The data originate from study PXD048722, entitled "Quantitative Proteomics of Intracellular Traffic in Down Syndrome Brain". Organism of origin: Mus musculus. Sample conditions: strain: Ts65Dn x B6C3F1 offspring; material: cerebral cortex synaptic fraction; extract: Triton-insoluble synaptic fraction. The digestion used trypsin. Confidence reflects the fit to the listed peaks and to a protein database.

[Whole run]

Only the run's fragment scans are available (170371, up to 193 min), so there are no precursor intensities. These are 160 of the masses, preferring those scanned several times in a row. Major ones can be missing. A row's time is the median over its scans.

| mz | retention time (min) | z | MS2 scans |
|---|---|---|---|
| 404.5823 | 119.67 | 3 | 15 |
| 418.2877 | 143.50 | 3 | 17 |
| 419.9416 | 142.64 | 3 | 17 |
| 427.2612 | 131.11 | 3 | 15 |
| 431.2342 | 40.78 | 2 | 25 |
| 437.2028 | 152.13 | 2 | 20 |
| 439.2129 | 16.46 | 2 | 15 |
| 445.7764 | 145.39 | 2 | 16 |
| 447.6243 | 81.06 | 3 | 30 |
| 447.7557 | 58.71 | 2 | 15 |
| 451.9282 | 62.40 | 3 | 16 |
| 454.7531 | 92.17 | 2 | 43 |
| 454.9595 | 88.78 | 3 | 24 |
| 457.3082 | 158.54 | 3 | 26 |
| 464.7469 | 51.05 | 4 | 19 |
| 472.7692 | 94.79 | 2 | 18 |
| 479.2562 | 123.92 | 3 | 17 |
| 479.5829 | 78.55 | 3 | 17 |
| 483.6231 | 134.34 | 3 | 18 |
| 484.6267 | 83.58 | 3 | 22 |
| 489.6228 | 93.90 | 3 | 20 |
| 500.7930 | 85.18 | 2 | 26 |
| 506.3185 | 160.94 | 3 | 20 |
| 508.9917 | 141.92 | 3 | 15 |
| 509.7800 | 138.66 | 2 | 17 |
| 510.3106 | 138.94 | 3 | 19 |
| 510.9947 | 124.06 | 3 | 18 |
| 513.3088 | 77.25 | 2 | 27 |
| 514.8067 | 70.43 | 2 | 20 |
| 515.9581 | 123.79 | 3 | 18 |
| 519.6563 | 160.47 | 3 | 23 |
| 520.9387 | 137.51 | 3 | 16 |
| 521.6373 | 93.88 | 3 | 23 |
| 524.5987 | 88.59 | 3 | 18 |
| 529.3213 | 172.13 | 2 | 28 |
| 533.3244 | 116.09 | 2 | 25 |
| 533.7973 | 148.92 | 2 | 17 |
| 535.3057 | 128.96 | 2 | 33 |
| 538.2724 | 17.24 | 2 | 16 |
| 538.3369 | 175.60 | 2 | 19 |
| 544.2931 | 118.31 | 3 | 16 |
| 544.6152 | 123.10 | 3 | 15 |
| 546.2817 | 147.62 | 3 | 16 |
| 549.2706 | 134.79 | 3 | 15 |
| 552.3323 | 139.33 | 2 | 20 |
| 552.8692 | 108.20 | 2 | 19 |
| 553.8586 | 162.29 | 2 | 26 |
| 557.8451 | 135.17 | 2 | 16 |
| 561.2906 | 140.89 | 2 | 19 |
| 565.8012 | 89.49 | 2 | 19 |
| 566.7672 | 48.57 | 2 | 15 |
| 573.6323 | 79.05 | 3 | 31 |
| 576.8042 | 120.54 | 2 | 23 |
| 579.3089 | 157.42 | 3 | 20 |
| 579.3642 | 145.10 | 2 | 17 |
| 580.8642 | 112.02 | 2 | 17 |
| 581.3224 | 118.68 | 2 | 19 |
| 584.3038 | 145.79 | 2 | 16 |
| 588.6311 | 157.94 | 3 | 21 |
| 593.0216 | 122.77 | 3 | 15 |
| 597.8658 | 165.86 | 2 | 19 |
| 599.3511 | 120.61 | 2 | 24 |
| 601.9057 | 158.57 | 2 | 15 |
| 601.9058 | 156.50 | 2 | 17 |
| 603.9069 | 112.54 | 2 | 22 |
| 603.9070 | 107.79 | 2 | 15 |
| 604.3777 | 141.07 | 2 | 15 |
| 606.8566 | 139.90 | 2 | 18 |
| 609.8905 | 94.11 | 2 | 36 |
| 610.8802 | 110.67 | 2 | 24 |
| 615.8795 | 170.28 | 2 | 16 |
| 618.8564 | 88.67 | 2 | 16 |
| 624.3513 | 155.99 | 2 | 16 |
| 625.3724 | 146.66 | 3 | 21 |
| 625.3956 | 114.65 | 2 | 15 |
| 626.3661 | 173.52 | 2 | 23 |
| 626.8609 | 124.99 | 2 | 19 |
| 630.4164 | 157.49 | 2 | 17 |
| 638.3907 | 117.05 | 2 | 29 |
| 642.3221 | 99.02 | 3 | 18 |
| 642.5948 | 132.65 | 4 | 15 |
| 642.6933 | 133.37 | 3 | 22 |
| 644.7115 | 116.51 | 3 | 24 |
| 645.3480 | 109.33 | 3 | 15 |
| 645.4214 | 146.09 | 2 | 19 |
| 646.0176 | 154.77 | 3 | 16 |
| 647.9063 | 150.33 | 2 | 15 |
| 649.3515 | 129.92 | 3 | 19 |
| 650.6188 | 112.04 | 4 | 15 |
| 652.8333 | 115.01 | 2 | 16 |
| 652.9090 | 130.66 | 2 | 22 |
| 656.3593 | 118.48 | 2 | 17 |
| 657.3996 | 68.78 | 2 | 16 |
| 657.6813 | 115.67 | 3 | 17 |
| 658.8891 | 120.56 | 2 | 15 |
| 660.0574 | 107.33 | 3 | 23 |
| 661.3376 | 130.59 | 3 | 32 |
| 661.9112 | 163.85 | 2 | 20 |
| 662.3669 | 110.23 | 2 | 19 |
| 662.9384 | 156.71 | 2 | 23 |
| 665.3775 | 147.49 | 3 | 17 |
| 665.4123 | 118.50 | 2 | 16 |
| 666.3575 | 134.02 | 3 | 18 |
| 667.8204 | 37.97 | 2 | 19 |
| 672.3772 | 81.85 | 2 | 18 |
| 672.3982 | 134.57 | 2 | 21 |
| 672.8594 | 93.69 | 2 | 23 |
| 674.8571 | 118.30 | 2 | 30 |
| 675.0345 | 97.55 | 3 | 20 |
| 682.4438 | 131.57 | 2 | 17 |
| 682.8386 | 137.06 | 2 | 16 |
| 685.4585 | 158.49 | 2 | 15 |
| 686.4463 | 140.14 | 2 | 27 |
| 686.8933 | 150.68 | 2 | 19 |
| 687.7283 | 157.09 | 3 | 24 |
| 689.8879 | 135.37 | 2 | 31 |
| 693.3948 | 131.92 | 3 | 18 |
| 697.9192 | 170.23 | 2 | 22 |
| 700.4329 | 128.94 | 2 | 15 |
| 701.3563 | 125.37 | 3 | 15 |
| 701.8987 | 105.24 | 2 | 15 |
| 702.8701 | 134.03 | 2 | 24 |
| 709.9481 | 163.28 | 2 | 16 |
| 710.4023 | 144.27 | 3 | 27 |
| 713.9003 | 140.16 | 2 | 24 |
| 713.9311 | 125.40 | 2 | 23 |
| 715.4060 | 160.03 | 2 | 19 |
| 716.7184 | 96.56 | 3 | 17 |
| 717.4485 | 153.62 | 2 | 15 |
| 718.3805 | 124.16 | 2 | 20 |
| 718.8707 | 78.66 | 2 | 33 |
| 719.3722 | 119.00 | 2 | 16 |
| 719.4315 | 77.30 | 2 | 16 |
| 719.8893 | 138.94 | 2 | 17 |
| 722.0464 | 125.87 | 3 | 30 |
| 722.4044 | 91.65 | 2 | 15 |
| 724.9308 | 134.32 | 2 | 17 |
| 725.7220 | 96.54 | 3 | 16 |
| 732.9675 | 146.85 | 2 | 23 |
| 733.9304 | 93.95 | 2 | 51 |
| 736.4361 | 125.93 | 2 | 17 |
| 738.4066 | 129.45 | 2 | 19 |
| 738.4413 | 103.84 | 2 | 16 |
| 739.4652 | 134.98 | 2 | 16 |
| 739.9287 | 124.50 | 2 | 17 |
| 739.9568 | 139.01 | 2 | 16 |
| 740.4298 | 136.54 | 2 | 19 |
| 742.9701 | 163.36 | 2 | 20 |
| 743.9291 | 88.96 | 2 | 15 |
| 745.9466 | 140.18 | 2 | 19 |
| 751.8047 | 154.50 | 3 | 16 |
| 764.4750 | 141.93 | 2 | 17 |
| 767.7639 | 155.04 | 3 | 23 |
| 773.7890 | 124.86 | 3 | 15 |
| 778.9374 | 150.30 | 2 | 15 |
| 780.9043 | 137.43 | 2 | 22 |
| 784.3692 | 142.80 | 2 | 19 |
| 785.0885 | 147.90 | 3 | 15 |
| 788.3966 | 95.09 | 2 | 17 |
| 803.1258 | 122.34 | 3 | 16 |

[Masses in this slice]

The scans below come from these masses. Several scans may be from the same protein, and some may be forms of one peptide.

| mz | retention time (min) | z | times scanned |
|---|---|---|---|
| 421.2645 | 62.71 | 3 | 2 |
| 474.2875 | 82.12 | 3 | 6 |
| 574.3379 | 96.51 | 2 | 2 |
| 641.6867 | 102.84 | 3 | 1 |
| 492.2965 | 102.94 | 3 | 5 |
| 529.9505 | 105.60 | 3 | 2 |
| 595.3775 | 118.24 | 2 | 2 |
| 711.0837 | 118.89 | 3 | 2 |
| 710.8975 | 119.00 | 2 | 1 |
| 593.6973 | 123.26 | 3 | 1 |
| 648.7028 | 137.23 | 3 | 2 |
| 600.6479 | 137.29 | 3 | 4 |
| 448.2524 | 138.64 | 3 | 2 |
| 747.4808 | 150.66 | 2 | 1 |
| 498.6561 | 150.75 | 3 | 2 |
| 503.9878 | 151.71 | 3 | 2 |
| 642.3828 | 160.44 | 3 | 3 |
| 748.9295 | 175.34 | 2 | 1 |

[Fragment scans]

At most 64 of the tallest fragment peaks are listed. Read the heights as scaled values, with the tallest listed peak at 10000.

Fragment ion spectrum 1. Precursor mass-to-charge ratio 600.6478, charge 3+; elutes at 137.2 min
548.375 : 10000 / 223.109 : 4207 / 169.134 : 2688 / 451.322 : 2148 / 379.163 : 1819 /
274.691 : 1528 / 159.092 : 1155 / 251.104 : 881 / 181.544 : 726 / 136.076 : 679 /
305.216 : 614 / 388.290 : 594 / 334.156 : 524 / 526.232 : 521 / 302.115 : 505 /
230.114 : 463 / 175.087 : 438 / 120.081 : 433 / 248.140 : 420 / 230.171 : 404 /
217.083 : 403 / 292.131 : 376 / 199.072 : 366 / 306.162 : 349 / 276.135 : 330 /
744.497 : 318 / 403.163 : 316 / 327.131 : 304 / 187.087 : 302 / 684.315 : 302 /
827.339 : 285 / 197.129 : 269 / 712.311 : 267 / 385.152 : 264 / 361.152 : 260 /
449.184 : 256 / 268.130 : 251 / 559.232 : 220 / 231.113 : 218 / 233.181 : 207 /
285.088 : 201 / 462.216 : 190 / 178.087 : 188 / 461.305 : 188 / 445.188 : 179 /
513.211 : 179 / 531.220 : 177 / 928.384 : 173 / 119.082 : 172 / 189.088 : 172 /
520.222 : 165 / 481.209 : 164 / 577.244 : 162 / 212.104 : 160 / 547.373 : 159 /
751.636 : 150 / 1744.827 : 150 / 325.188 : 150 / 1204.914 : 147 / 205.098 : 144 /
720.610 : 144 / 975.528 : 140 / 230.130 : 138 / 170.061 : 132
Peak assignments:
- imm. F, 120.081
- imm. Y, 136.076
- imm. W, 159.092
- int(PV-CO), 169.134
- int(DT-CO), 189.088
- int(PV), 197.129
- int(DT-H2O), 199.072
- int(TQ-H2O), 212.104
- int(DT), 217.083
- a2, 223.109
- int(TQ), 230.114
- int(QF-CO), 248.140
- b2, 251.104
- y2^2, 274.691
- int(QF), 276.135
- int(YQ), 292.131
- int(WD), 302.115
- intact tag, 305.216
- int(FW-CO), 306.162
- int(QPV), 325.188
- int(FW), 334.156
- b3-H2O, 361.152
- b3, 379.163
- int(WDT-H2O), 385.152
- int(WDT), 403.163
- int(FWD), 449.184
- y1, 451.322
- int(QFW), 462.216
- b4, 526.232
- int(WDTQ), 531.220
- y2, 548.375
- int(QFWD), 577.244
- a5, 684.315
- b5, 712.311
- y4, 744.497
- b6, 827.339
- b7, 928.384
Best hit: SYQFWDTQPVPK(tmtpro) 0.99
Protein: Glycylpeptide N-tetradecanoyltransferase 1 (Nmt1, O70310)

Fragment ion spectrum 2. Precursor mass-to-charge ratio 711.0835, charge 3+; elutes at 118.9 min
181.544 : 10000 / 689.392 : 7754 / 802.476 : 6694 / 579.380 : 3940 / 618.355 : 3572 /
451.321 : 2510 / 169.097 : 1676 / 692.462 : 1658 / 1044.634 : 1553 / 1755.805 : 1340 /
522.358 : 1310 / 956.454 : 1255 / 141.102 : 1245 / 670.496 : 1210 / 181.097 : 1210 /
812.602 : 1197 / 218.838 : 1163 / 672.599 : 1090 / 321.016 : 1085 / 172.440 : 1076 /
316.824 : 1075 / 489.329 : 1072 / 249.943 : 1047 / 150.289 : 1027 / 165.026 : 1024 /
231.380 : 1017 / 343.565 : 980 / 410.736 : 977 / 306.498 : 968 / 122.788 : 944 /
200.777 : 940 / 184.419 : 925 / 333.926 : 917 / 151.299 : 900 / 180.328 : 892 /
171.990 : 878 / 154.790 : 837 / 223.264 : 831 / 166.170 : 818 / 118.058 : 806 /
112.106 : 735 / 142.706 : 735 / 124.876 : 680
Peak assignments:
- y1, 451.321
- y2, 522.358
- y3, 579.380
- b5, 618.355
- b6, 689.392
- y4, 692.462
- b7, 802.476
- y8, 1044.634
Best hit: (tmtpro)-GAAGGALPTSPSPALGAK(tmtpro) 0.90
Protein: Inactive phospholipase C-like protein 2 (Plcl2, Q8K394)

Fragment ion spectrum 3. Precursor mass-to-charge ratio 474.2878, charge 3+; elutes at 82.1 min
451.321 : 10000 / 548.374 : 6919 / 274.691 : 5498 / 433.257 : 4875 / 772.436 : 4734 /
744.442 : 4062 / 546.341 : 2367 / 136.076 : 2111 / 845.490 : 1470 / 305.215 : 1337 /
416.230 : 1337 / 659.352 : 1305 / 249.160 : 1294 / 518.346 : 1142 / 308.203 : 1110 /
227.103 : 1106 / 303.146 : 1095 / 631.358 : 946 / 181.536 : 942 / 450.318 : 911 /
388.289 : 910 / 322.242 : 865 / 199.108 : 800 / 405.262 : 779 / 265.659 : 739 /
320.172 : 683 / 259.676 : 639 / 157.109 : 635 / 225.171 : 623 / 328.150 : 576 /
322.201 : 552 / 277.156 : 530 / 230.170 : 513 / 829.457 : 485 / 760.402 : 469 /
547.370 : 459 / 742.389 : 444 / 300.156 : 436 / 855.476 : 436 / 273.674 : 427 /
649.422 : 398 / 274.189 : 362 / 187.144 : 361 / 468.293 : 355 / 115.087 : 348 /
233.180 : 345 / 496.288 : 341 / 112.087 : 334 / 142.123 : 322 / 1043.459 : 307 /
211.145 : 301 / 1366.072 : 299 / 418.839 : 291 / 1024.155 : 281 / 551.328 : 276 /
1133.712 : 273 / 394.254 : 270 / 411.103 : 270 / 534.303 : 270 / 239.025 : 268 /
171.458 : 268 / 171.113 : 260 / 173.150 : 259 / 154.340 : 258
Peak assignments:
- imm. R-NH3, 112.087
- imm. Y, 136.076
- int(TP-CO), 171.113
- int(TP), 199.108
- int(LP), 211.145
- int(PE), 227.103
- a2, 249.160
- b4^2, 273.674
- y2^2, 274.691
- b2, 277.156
- intact tag, 305.215
- int(YR), 320.172
- b5^2, 322.201
- int(PET), 328.150
- a3, 405.262
- b3-NH3, 416.230
- b3, 433.257
- y1, 451.321
- int(RLPE), 496.288
- a4, 518.346
- b4, 546.341
- y2, 548.374
- y3, 649.422
- a6, 744.442
- b6, 772.436
- b7-H2O, 855.476
Best hit: LYRLPETPK(tmtpro) 0.99
Protein: Glycylpeptide N-tetradecanoyltransferase 1 (Nmt1, O70310)

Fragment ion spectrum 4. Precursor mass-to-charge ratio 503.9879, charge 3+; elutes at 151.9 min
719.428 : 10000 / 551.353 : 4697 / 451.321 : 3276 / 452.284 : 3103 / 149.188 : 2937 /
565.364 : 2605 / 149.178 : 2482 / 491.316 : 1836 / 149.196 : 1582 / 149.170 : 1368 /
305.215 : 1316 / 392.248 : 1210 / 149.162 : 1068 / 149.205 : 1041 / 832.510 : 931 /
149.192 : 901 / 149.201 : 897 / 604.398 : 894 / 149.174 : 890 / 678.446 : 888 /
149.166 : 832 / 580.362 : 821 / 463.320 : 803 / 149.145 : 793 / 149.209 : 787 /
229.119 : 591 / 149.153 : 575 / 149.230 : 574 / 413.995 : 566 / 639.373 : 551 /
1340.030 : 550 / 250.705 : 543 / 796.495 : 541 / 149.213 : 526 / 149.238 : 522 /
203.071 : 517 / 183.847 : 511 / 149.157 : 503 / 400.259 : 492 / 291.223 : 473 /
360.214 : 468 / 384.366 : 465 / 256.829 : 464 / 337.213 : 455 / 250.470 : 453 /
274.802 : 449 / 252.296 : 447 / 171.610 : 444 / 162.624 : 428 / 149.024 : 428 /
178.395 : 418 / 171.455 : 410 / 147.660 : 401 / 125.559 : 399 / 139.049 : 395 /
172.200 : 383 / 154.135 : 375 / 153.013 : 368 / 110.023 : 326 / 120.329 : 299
Peak assignments:
- int(ID), 229.119
- intact tag, 305.215
- b1, 392.248
- y1, 451.321
- a2, 463.320
- b2, 491.316
- y2, 565.364
- b3, 604.398
- y3, 678.446
- b4, 719.428
- b5, 832.510
Best hit: (tmtpro)-SVIDIINK(tmtpro) 0.99
Protein: Inactive phospholipase C-like protein 2 (Plcl2, Q8K394)

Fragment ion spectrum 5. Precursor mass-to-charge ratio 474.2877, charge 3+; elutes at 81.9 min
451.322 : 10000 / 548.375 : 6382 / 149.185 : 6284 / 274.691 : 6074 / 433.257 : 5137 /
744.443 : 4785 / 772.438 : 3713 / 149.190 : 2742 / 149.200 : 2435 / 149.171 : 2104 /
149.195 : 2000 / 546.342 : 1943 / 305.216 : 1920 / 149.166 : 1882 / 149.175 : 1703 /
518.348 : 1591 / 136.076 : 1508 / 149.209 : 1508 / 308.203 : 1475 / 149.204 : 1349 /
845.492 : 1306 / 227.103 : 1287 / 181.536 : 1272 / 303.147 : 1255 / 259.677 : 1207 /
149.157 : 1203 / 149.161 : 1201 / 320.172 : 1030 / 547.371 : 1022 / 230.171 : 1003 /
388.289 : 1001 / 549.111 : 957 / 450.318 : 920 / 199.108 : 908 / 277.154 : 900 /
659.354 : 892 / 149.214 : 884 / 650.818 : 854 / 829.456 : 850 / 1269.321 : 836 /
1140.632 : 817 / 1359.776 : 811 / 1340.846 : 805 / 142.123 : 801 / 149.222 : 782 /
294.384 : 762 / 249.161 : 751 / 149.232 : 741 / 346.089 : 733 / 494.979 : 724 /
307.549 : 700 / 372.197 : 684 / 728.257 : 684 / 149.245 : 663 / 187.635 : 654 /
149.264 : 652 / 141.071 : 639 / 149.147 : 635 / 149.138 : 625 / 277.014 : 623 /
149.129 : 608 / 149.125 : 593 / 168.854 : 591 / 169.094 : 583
The same precursor as scan 3 and at about the same time. The peaks in common include that scan's b2, b3, b4, b6, y1, y2 and y2^2.
Peak assignments:
- imm. Y, 136.076
- a2, 249.161
- y2^2, 274.691
- b2, 277.154
- intact tag, 305.216
- b3, 433.257
- y1, 451.322
- a4, 518.348
- b4, 546.342
- y2, 548.375
- a6, 744.443
- b6, 772.438
Best hit: LYRLPETPK(tmtpro) 0.99
Protein: Glycylpeptide N-tetradecanoyltransferase 1 (Nmt1, O70310)

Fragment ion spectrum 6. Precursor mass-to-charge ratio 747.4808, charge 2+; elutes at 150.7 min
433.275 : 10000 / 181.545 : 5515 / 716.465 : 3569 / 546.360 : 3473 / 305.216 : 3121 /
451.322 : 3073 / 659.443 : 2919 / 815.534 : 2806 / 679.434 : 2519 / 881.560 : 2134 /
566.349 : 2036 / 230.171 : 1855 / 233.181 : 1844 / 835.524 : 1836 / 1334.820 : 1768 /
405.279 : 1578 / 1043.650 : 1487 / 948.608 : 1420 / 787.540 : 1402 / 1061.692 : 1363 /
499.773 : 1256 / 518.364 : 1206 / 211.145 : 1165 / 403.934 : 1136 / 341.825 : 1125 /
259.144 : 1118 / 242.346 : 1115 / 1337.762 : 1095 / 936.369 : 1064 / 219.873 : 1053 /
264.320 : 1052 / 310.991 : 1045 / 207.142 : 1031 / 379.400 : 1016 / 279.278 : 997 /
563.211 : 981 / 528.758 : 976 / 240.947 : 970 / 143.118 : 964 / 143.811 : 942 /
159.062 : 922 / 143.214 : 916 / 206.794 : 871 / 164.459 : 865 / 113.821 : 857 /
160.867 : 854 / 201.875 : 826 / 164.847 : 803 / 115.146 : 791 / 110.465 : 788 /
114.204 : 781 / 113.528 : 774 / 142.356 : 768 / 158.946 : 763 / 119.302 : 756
Peak assignments:
- intact tag, 305.216
- a1, 405.279
- b1, 433.275
- y1, 451.322
- a2, 518.364
- b2, 546.360
- y2, 566.349
- b3, 659.443
- y3, 679.434
- b4, 716.465
- a5, 787.540
- b5, 815.534
- y5, 835.524
- y6, 948.608
- b7, 1043.650
- y7, 1061.692
Best hit: (tmtpro)-QILGVIDK(tmtpro) 0.99
Protein: Caprin-1 (Caprin1, Q60865)

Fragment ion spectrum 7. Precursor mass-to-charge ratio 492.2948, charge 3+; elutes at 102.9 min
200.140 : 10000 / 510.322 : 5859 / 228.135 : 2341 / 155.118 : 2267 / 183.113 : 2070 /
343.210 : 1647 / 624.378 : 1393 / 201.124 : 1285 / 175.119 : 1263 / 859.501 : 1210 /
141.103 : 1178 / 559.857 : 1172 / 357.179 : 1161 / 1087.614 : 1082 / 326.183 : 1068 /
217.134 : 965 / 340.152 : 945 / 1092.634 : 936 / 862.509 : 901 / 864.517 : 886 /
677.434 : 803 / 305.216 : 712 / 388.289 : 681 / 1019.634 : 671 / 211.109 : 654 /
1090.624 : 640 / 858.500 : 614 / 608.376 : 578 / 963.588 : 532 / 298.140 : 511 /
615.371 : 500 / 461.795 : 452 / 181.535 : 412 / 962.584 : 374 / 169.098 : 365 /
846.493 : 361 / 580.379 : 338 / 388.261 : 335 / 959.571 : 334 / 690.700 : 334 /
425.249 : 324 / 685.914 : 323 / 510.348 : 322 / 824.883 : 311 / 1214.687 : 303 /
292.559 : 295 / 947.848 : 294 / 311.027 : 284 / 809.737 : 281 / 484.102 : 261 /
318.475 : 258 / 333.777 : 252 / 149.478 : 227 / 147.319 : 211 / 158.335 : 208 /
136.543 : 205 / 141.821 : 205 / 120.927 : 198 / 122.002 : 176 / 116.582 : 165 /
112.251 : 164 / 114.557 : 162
Peak assignments:
- int(PA-CO), 141.103
- int(PA), 169.098
- y1, 175.119
- a2, 200.140
- b2-NH3, 211.109
- b2, 228.135
- intact tag, 305.216
- y3-NH3, 326.183
- b3-NH3, 340.152
- y3, 343.210
- b3, 357.179
- y4^2, 388.261
- y5^2, 461.795
- y6^2, 510.322
- y7^2, 559.857
- int(FK(tmtpro)), 580.379
- b8^2, 615.371
- y8^2, 624.378
- int(PFK(tmtpro)), 677.434
- y6, 1019.634
Best hit: NIEVPFK(tmtpro)PAR 0.99
Protein: Cytoplasmic aconitate hydratase (Aco1, P28271)

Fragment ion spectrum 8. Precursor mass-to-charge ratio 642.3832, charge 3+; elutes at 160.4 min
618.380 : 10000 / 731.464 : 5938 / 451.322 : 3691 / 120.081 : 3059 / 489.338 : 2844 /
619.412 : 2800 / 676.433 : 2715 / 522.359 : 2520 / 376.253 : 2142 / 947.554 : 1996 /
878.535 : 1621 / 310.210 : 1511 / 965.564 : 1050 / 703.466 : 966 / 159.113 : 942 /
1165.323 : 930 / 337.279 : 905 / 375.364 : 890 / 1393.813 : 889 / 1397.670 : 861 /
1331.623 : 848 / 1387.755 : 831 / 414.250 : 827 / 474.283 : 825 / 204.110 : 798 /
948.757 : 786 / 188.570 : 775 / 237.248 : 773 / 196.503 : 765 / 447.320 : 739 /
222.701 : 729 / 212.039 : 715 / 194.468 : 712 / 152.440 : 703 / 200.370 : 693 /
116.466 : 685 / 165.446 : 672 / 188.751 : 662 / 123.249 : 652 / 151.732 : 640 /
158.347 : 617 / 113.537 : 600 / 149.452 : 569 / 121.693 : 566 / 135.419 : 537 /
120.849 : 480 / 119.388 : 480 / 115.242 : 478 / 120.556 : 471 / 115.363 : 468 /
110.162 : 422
Peak assignments:
- imm. F, 120.081
- y3^2, 310.210
- b1, 376.253
- y1, 451.322
- b2, 489.338
- y2, 522.359
- b3, 618.380
- y3, 619.412
- y4, 676.433
- a4, 703.466
- b4, 731.464
- b5, 878.535
- b6-H2O, 947.554
- b6, 965.564
Best hit: (tmtpro)-AIELFSVGQGPAK(tmtpro) 0.99
Protein: Glycylpeptide N-tetradecanoyltransferase 1 (Nmt1, O70310)

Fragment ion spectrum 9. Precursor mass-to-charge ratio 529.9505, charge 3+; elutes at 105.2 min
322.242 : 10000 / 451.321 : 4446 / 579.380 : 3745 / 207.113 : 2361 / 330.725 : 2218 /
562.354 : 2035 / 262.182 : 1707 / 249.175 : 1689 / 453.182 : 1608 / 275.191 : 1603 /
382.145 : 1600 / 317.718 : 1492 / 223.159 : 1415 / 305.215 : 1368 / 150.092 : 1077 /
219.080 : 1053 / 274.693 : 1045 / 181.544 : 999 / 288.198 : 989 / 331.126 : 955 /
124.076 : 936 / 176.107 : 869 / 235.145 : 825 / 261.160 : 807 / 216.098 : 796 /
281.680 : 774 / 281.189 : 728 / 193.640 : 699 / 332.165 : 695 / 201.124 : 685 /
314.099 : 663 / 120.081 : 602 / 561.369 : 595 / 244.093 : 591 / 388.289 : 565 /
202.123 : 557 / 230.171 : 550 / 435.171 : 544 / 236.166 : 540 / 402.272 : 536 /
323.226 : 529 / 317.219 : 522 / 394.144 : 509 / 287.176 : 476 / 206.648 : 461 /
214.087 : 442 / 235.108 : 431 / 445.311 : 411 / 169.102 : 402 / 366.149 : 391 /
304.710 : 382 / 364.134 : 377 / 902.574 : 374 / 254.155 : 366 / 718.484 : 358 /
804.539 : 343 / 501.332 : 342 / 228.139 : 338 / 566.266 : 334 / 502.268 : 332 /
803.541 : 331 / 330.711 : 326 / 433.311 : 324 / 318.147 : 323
Peak assignments:
- imm. F, 120.081
- a2, 207.113
- b2, 235.108
- y2-NH3^2, 281.680
- intact tag, 305.215
- b3-CH4SO, 318.147
- int(SQD), 331.126
- int(M(ox)AL), 332.165
- b3-H2O, 364.134
- int(FM(ox)A), 366.149
- b3, 382.145
- y1-H2O, 433.311
- b4-H2O, 435.171
- y1, 451.321
- b4, 453.182
- b5-CH4SO, 502.268
- y2-H2O, 561.369
- y2-NH3, 562.354
- b5, 566.266
- y2, 579.380
Best hit: SFM(ox)ALSQDIQK(tmtpro) 0.99
Protein: Caprin-1 (Caprin1, Q60865)

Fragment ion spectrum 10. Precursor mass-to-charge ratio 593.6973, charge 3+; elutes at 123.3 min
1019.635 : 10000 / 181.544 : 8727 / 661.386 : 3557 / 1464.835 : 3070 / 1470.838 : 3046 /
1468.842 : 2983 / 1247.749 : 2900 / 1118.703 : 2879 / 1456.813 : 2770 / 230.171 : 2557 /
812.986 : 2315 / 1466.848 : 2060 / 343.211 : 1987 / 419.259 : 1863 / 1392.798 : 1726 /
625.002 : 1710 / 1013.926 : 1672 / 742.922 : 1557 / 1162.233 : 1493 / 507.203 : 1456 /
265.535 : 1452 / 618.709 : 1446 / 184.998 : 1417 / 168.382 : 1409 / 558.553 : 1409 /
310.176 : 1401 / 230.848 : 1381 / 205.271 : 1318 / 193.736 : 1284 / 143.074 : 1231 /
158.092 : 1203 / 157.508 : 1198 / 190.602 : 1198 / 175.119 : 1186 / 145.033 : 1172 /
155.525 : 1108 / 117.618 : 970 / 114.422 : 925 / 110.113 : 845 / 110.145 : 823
Relative to scan 7, this peptide measures about 304.21 Da heavier. Shared peaks include scan 7's y1, y3 and y6. Moved by the same mass: scan 7's b3 to 661.386.
Peak assignments:
- y1-NH3, 158.092
- y1, 175.119
- y3, 343.211
- b1, 419.259
- b3, 661.386
- y6, 1019.635
- y7, 1118.703
- y8, 1247.749
Best hit: (tmtpro)-NIEVPFK(tmtpro)PAR 0.99
Protein: Cytoplasmic aconitate hydratase (Aco1, P28271)

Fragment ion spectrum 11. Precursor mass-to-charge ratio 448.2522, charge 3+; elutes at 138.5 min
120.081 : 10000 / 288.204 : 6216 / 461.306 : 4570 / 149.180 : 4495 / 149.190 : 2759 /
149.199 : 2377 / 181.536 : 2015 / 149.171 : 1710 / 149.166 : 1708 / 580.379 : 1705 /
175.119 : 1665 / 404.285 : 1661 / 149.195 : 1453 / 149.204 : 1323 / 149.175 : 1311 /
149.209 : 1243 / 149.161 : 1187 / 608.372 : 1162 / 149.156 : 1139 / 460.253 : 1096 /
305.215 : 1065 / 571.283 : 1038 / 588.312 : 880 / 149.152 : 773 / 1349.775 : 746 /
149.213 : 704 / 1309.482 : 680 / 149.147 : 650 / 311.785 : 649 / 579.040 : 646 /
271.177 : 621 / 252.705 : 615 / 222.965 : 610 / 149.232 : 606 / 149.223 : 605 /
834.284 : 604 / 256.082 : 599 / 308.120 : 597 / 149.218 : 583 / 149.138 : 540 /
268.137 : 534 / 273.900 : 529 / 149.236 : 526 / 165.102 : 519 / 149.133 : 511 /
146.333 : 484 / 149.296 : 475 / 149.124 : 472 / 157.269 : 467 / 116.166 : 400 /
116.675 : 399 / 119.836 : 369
Peak assignments:
- imm. F, 120.081
- y1, 175.119
- y2-NH3, 271.177
- y2, 288.204
- intact tag, 305.215
- b1, 404.285
- y4, 460.253
- b2, 461.306
- y5-NH3, 571.283
- a3, 580.379
- y5, 588.312
- b3, 608.372
Best hit: (tmtpro)-VGFFQGDIR 0.99
Protein: Long-chain-fatty-acid--CoA ligase 6 (Acsl6, Q91WC3)

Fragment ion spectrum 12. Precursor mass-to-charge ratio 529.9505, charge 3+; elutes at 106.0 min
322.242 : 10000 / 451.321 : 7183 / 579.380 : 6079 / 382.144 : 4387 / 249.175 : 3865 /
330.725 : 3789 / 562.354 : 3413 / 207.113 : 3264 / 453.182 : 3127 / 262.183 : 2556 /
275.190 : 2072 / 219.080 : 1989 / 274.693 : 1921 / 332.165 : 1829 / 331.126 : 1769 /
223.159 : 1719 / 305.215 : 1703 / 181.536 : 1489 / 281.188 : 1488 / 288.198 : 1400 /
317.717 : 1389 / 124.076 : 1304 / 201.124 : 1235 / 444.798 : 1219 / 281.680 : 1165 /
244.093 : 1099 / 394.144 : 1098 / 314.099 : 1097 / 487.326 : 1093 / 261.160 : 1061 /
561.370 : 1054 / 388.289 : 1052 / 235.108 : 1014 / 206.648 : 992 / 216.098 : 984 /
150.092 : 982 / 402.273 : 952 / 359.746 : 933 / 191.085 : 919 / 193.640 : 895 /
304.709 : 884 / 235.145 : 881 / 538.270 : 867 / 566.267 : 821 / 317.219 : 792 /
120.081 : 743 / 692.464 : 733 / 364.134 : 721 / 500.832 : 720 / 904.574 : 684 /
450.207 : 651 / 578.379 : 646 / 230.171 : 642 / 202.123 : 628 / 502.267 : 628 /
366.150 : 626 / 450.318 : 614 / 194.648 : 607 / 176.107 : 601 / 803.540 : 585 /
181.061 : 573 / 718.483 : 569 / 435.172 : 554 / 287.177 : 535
Same precursor as scan 9. Recurring here: scan 9's b2, b3, b4, b5, y1 and y2.
Peak assignments:
- imm. F, 120.081
- a2, 207.113
- b2, 235.108
- y2-NH3^2, 281.680
- intact tag, 305.215
- int(SQD), 331.126
- int(M(ox)AL), 332.165
- b3-H2O, 364.134
- int(FM(ox)A), 366.150
- b3, 382.144
- b4-H2O, 435.172
- y1, 451.321
- b4, 453.182
- b5-CH4SO, 502.267
- a5, 538.270
- y2-H2O, 561.370
- y2-NH3, 562.354
- b5, 566.267
- y2, 579.380
- y3, 692.464
Best hit: SFM(ox)ALSQDIQK(tmtpro) 0.99
Protein: Caprin-1 (Caprin1, Q60865)

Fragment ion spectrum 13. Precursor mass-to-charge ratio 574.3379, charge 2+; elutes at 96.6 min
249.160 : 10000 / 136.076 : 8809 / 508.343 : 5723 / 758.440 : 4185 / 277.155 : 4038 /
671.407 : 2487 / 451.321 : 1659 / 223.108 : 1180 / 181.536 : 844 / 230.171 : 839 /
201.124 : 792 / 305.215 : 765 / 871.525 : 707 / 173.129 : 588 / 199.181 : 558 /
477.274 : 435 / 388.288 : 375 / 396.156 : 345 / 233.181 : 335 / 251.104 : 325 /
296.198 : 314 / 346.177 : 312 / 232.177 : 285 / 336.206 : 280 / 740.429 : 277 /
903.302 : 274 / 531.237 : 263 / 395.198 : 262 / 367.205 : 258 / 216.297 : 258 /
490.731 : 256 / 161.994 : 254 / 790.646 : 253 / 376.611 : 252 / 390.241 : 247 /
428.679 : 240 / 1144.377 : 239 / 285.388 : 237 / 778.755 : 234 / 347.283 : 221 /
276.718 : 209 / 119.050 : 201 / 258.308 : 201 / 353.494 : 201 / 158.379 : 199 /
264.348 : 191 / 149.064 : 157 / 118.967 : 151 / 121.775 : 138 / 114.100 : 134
Peak assignments:
- imm. Y, 136.076
- int(IS-CO), 173.129
- int(IS), 201.124
- int(SY-CO), 223.108
- a2, 249.160
- int(SY), 251.104
- b2, 277.155
- intact tag, 305.215
- b3, 390.241
- y1, 451.321
- b4, 477.274
- y2, 508.343
- y3, 671.407
- y4-H2O, 740.429
- y4, 758.440
- y5, 871.525
Best hit: YLISYGK(tmtpro) 0.98
Protein: Inactive phospholipase C-like protein 2 (Plcl2, Q8K394)

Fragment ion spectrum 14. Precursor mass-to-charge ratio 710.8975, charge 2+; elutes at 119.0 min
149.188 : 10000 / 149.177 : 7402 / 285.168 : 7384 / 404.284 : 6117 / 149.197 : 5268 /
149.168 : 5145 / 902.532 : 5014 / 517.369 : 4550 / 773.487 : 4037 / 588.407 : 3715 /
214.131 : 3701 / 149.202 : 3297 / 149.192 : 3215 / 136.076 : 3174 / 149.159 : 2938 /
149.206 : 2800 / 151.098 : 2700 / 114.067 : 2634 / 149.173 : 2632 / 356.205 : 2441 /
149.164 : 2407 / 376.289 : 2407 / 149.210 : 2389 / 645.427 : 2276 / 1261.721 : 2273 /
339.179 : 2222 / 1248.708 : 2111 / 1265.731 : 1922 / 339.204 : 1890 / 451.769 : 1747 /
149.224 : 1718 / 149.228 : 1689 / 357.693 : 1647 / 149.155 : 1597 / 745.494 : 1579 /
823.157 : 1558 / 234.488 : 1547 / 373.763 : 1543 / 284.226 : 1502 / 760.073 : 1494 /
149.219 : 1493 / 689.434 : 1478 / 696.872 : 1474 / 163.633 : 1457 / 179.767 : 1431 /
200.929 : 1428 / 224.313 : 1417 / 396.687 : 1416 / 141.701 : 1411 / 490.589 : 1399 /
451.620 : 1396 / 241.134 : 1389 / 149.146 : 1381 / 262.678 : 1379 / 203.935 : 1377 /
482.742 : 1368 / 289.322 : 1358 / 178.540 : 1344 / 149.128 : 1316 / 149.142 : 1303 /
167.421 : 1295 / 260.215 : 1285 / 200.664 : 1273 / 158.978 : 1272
Peak assignments: no assignments
Best hit: no confident match

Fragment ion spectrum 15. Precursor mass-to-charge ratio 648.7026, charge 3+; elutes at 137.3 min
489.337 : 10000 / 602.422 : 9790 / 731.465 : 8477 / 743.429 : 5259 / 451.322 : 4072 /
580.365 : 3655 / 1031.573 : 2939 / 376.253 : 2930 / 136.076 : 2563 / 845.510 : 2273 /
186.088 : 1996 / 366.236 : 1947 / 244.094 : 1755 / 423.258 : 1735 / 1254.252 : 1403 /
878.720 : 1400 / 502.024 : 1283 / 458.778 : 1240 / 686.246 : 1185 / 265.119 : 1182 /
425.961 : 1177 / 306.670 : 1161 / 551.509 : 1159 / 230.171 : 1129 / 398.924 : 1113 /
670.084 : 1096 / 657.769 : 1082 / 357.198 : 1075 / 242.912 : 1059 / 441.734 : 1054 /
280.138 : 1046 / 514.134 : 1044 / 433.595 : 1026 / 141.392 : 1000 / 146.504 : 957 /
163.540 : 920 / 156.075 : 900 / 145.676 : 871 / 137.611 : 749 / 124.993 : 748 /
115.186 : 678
Peak assignments:
- imm. Y, 136.076
- int(NA), 186.088
- int(EN), 244.094
- b1, 376.253
- y1, 451.322
- b2, 489.337
- y2, 580.365
- b3, 602.422
- b4, 731.465
- y3, 743.429
- b5, 845.510
- b7, 1031.573
Best hit: (tmtpro)-ALIENADAVYEK(tmtpro) 0.99
Protein: Inactive phospholipase C-like protein 2 (Plcl2, Q8K394)

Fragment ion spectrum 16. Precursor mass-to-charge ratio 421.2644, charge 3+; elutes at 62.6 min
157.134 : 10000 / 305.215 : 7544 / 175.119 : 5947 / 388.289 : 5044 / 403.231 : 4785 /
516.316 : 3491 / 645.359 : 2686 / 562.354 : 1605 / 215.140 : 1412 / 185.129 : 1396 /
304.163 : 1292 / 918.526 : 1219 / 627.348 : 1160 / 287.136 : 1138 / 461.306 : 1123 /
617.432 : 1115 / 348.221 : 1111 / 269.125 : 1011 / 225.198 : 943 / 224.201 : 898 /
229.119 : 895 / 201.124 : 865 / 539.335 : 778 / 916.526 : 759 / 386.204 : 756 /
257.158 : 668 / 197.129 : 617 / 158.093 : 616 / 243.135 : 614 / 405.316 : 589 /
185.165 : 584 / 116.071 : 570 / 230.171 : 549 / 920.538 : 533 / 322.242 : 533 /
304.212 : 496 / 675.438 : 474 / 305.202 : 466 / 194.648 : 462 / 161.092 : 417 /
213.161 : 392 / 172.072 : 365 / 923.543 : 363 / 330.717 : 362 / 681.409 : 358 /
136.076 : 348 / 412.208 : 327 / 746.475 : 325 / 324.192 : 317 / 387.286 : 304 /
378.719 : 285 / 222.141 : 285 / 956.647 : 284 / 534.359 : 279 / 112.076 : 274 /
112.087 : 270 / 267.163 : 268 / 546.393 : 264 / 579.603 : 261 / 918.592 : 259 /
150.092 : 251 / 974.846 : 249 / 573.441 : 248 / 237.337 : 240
Peak assignments:
- imm. R-NH3, 112.087
- a2, 157.134
- y1-NH3, 158.093
- y1, 175.119
- b2, 185.129
- int(IV-CO), 185.165
- int(VE-CO), 201.124
- int(IV), 213.161
- int(EI-CO), 215.140
- int(VE), 229.119
- int(EI), 243.135
- y2-NH3, 287.136
- y2, 304.163
- intact tag, 305.215
- y3-NH3, 386.204
- y3, 403.231
- y4, 516.316
- int(K(tmtpro)E-CO), 534.359
- y6^2, 539.335
- int(LK(tmtpro)), 546.393
- int(K(tmtpro)E), 562.354
- b3, 617.432
- y5-H2O, 627.348
- y5, 645.359
- int(LK(tmtpro)E), 675.438
- b4, 746.475
Best hit: ALK(tmtpro)EIVER 0.99
Protein: Caprin-1 (Caprin1, Q60865)

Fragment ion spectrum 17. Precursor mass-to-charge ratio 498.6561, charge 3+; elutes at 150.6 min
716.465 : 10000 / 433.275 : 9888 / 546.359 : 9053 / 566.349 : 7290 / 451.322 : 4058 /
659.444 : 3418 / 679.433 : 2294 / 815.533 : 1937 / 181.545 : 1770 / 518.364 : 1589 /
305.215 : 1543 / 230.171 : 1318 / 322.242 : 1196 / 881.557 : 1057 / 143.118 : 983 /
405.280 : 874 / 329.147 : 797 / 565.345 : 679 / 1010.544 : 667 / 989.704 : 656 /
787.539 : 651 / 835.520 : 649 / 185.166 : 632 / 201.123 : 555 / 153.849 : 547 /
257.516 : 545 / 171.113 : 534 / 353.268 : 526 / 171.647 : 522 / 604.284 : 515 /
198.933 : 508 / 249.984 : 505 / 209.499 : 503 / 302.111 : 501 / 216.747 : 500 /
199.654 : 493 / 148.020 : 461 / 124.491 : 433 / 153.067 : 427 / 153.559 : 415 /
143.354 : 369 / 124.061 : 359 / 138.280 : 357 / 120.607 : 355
The same neutral mass as scan 6, in a different charge state and at about the same time. Shared peaks include scan 6's b2, b3, b4, b5, y1, y2, y3 and y5.
Peak assignments:
- int(LG-CO), 143.118
- int(LG), 171.113
- intact tag, 305.215
- a1, 405.280
- b1, 433.275
- y1, 451.322
- a2, 518.364
- b2, 546.359
- y2, 566.349
- b3, 659.444
- y3, 679.433
- b4, 716.465
- a5, 787.539
- b5, 815.533
- y5, 835.520
Best hit: (tmtpro)-QILGVIDK(tmtpro) 0.99
Protein: Caprin-1 (Caprin1, Q60865)

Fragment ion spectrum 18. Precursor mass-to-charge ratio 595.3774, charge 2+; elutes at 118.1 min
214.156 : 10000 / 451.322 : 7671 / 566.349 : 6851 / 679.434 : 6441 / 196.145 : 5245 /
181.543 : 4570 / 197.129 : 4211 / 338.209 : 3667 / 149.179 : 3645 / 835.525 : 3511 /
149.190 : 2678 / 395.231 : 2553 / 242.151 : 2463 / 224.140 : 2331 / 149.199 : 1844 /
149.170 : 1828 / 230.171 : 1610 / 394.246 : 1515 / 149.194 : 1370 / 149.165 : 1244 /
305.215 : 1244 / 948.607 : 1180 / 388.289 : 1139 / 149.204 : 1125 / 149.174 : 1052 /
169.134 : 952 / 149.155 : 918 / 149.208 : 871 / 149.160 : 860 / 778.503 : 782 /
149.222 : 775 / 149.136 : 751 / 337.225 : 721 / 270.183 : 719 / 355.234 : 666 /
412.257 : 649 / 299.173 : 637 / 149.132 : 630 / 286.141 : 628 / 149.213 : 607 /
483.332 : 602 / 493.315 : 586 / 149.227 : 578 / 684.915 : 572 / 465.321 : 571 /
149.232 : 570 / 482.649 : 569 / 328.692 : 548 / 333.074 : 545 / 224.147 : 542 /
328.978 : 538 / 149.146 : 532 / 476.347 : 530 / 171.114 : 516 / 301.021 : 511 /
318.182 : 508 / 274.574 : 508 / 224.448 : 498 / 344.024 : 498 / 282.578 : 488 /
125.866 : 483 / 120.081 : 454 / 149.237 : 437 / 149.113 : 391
Against scan 17, this peptide measures about 304.21 Da lighter. Shared peaks include that scan's y1, y2, y3 and y5. Shifted by that mass: scan 17's b2 to 242.151, b3 to 355.234, b4 to 412.257.
Peak assignments:
- int(LG), 171.114
- a2, 214.156
- b2-H2O, 224.140
- b2, 242.151
- int(LGV), 270.183
- intact tag, 305.215
- b3-H2O, 337.225
- b3-NH3, 338.209
- b3, 355.234
- b4-H2O, 394.246
- b4-NH3, 395.231
- b4, 412.257
- y1, 451.322
- b5-H2O, 493.315
- y2, 566.349
- y3, 679.434
- y4, 778.503
- y5, 835.525
- y6, 948.607
Best hit: QILGVIDK(tmtpro) 0.99
Protein: Caprin-1 (Caprin1, Q60865)

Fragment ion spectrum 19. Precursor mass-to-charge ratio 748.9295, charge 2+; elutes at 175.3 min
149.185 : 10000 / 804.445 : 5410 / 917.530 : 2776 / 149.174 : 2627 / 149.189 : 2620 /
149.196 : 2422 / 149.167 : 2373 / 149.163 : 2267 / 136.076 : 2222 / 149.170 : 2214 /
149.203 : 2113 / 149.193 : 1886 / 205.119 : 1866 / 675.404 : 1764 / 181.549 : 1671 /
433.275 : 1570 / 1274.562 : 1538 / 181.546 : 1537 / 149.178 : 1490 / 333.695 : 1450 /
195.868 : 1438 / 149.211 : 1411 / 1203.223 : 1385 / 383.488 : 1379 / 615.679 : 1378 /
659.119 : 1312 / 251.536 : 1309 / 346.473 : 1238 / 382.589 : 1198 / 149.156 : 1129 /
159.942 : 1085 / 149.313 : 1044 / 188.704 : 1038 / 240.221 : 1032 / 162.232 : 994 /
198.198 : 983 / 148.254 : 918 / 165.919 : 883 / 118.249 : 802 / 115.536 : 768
Peak assignments:
- imm. Y, 136.076
- y2, 205.119
- b1, 433.275
- b3, 675.404
- b4, 804.445
- b5, 917.530
Best hit: (tmtpro)-QIEELYLVSV 0.99
Protein: Long-chain-fatty-acid--CoA ligase 6 (Acsl6, Q91WC3)

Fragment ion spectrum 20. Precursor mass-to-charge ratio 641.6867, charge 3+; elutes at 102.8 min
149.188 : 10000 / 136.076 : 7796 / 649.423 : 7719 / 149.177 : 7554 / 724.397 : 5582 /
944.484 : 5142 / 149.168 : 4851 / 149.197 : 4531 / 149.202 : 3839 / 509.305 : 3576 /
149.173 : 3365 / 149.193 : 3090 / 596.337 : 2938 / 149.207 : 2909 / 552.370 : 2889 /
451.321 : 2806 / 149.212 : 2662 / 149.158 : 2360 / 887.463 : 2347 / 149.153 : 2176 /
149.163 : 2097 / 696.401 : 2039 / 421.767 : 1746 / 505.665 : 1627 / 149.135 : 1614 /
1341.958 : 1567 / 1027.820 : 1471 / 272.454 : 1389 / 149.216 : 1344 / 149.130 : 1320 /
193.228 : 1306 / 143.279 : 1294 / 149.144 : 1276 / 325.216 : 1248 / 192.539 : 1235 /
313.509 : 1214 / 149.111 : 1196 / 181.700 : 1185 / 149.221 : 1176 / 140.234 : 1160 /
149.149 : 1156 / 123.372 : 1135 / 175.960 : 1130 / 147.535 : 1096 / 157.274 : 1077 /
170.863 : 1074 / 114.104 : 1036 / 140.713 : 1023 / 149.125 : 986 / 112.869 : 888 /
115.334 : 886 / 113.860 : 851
Peak assignments:
- imm. Y, 136.076
- y3^2, 325.216
- y1, 451.321
- b2, 509.305
- y2, 552.370
- b3, 596.337
- y3, 649.423
- a4, 696.401
- b4, 724.397
- b5, 887.463
- b6, 944.484
Best hit: (tmtpro)-GFSQYGVSGSPTK(tmtpro) 0.99
Protein: GATOR2 complex protein MIOS (Mios, Q8VE19)

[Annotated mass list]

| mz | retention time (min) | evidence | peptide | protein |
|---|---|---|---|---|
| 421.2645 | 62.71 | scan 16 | ALK(tmtpro)EIVER | Caprin1 |
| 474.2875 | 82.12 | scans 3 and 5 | LYRLPETPK(tmtpro) | Nmt1 |
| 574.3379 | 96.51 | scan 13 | YLISYGK(tmtpro) | Plcl2 |
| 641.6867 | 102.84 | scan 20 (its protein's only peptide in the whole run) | (tmtpro)-GFSQYGVSGSPTK(tmtpro) | Mios (rests on one peptide) |
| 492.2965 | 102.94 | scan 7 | NIEVPFK(tmtpro)PAR | Aco1 |
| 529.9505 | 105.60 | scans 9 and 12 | SFM(ox)ALSQDIQK(tmtpro) | Caprin1 |
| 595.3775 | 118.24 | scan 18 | QILGVIDK(tmtpro) | Caprin1 |
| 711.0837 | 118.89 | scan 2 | (tmtpro)-GAAGGALPTSPSPALGAK(tmtpro) | Plcl2 |
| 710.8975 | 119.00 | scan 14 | no label | - |
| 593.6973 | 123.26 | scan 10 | (tmtpro)-NIEVPFK(tmtpro)PAR | Aco1 |
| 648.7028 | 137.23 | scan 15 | (tmtpro)-ALIENADAVYEK(tmtpro) | Plcl2 |
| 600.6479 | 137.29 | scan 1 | SYQFWDTQPVPK(tmtpro) | Nmt1 |
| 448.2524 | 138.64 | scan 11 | (tmtpro)-VGFFQGDIR | Acsl6 |
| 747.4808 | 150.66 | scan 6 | (tmtpro)-QILGVIDK(tmtpro) | Caprin1 |
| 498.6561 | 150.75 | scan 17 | (tmtpro)-QILGVIDK(tmtpro) | Caprin1 |
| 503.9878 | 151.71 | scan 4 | (tmtpro)-SVIDIINK(tmtpro) | Plcl2 |
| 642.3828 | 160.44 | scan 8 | (tmtpro)-AIELFSVGQGPAK(tmtpro) | Nmt1 |
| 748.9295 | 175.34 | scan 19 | (tmtpro)-QIEELYLVSV | Acsl6 |

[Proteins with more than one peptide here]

- Scans 1, 3, 5 and 8: 3 peptides of Glycylpeptide N-tetradecanoyltransferase 1 (Nmt1, O70310). These scans cover residues 95-107, 116-127 and 326-334 of its 496 residues.
- Scans 2, 4, 13 and 15: 4 peptides of Inactive phospholipase C-like protein 2 (Plcl2, Q8K394). These scans cover residues 7-24, 249-255, 499-506 and 1014-1025 of its 1128 residues.
- Scans 6, 9, 12, 16, 17 and 18: 3 peptides of Caprin-1 (Caprin1, Q60865). These scans cover residues 54-61, 113-123 and 230-237 of its 707 residues.
- Scans 11 and 19: 2 peptides of Long-chain-fatty-acid--CoA ligase 6 (Acsl6, Q91WC3). These scans cover residues 341-349 and 688-697 of its 697 residues.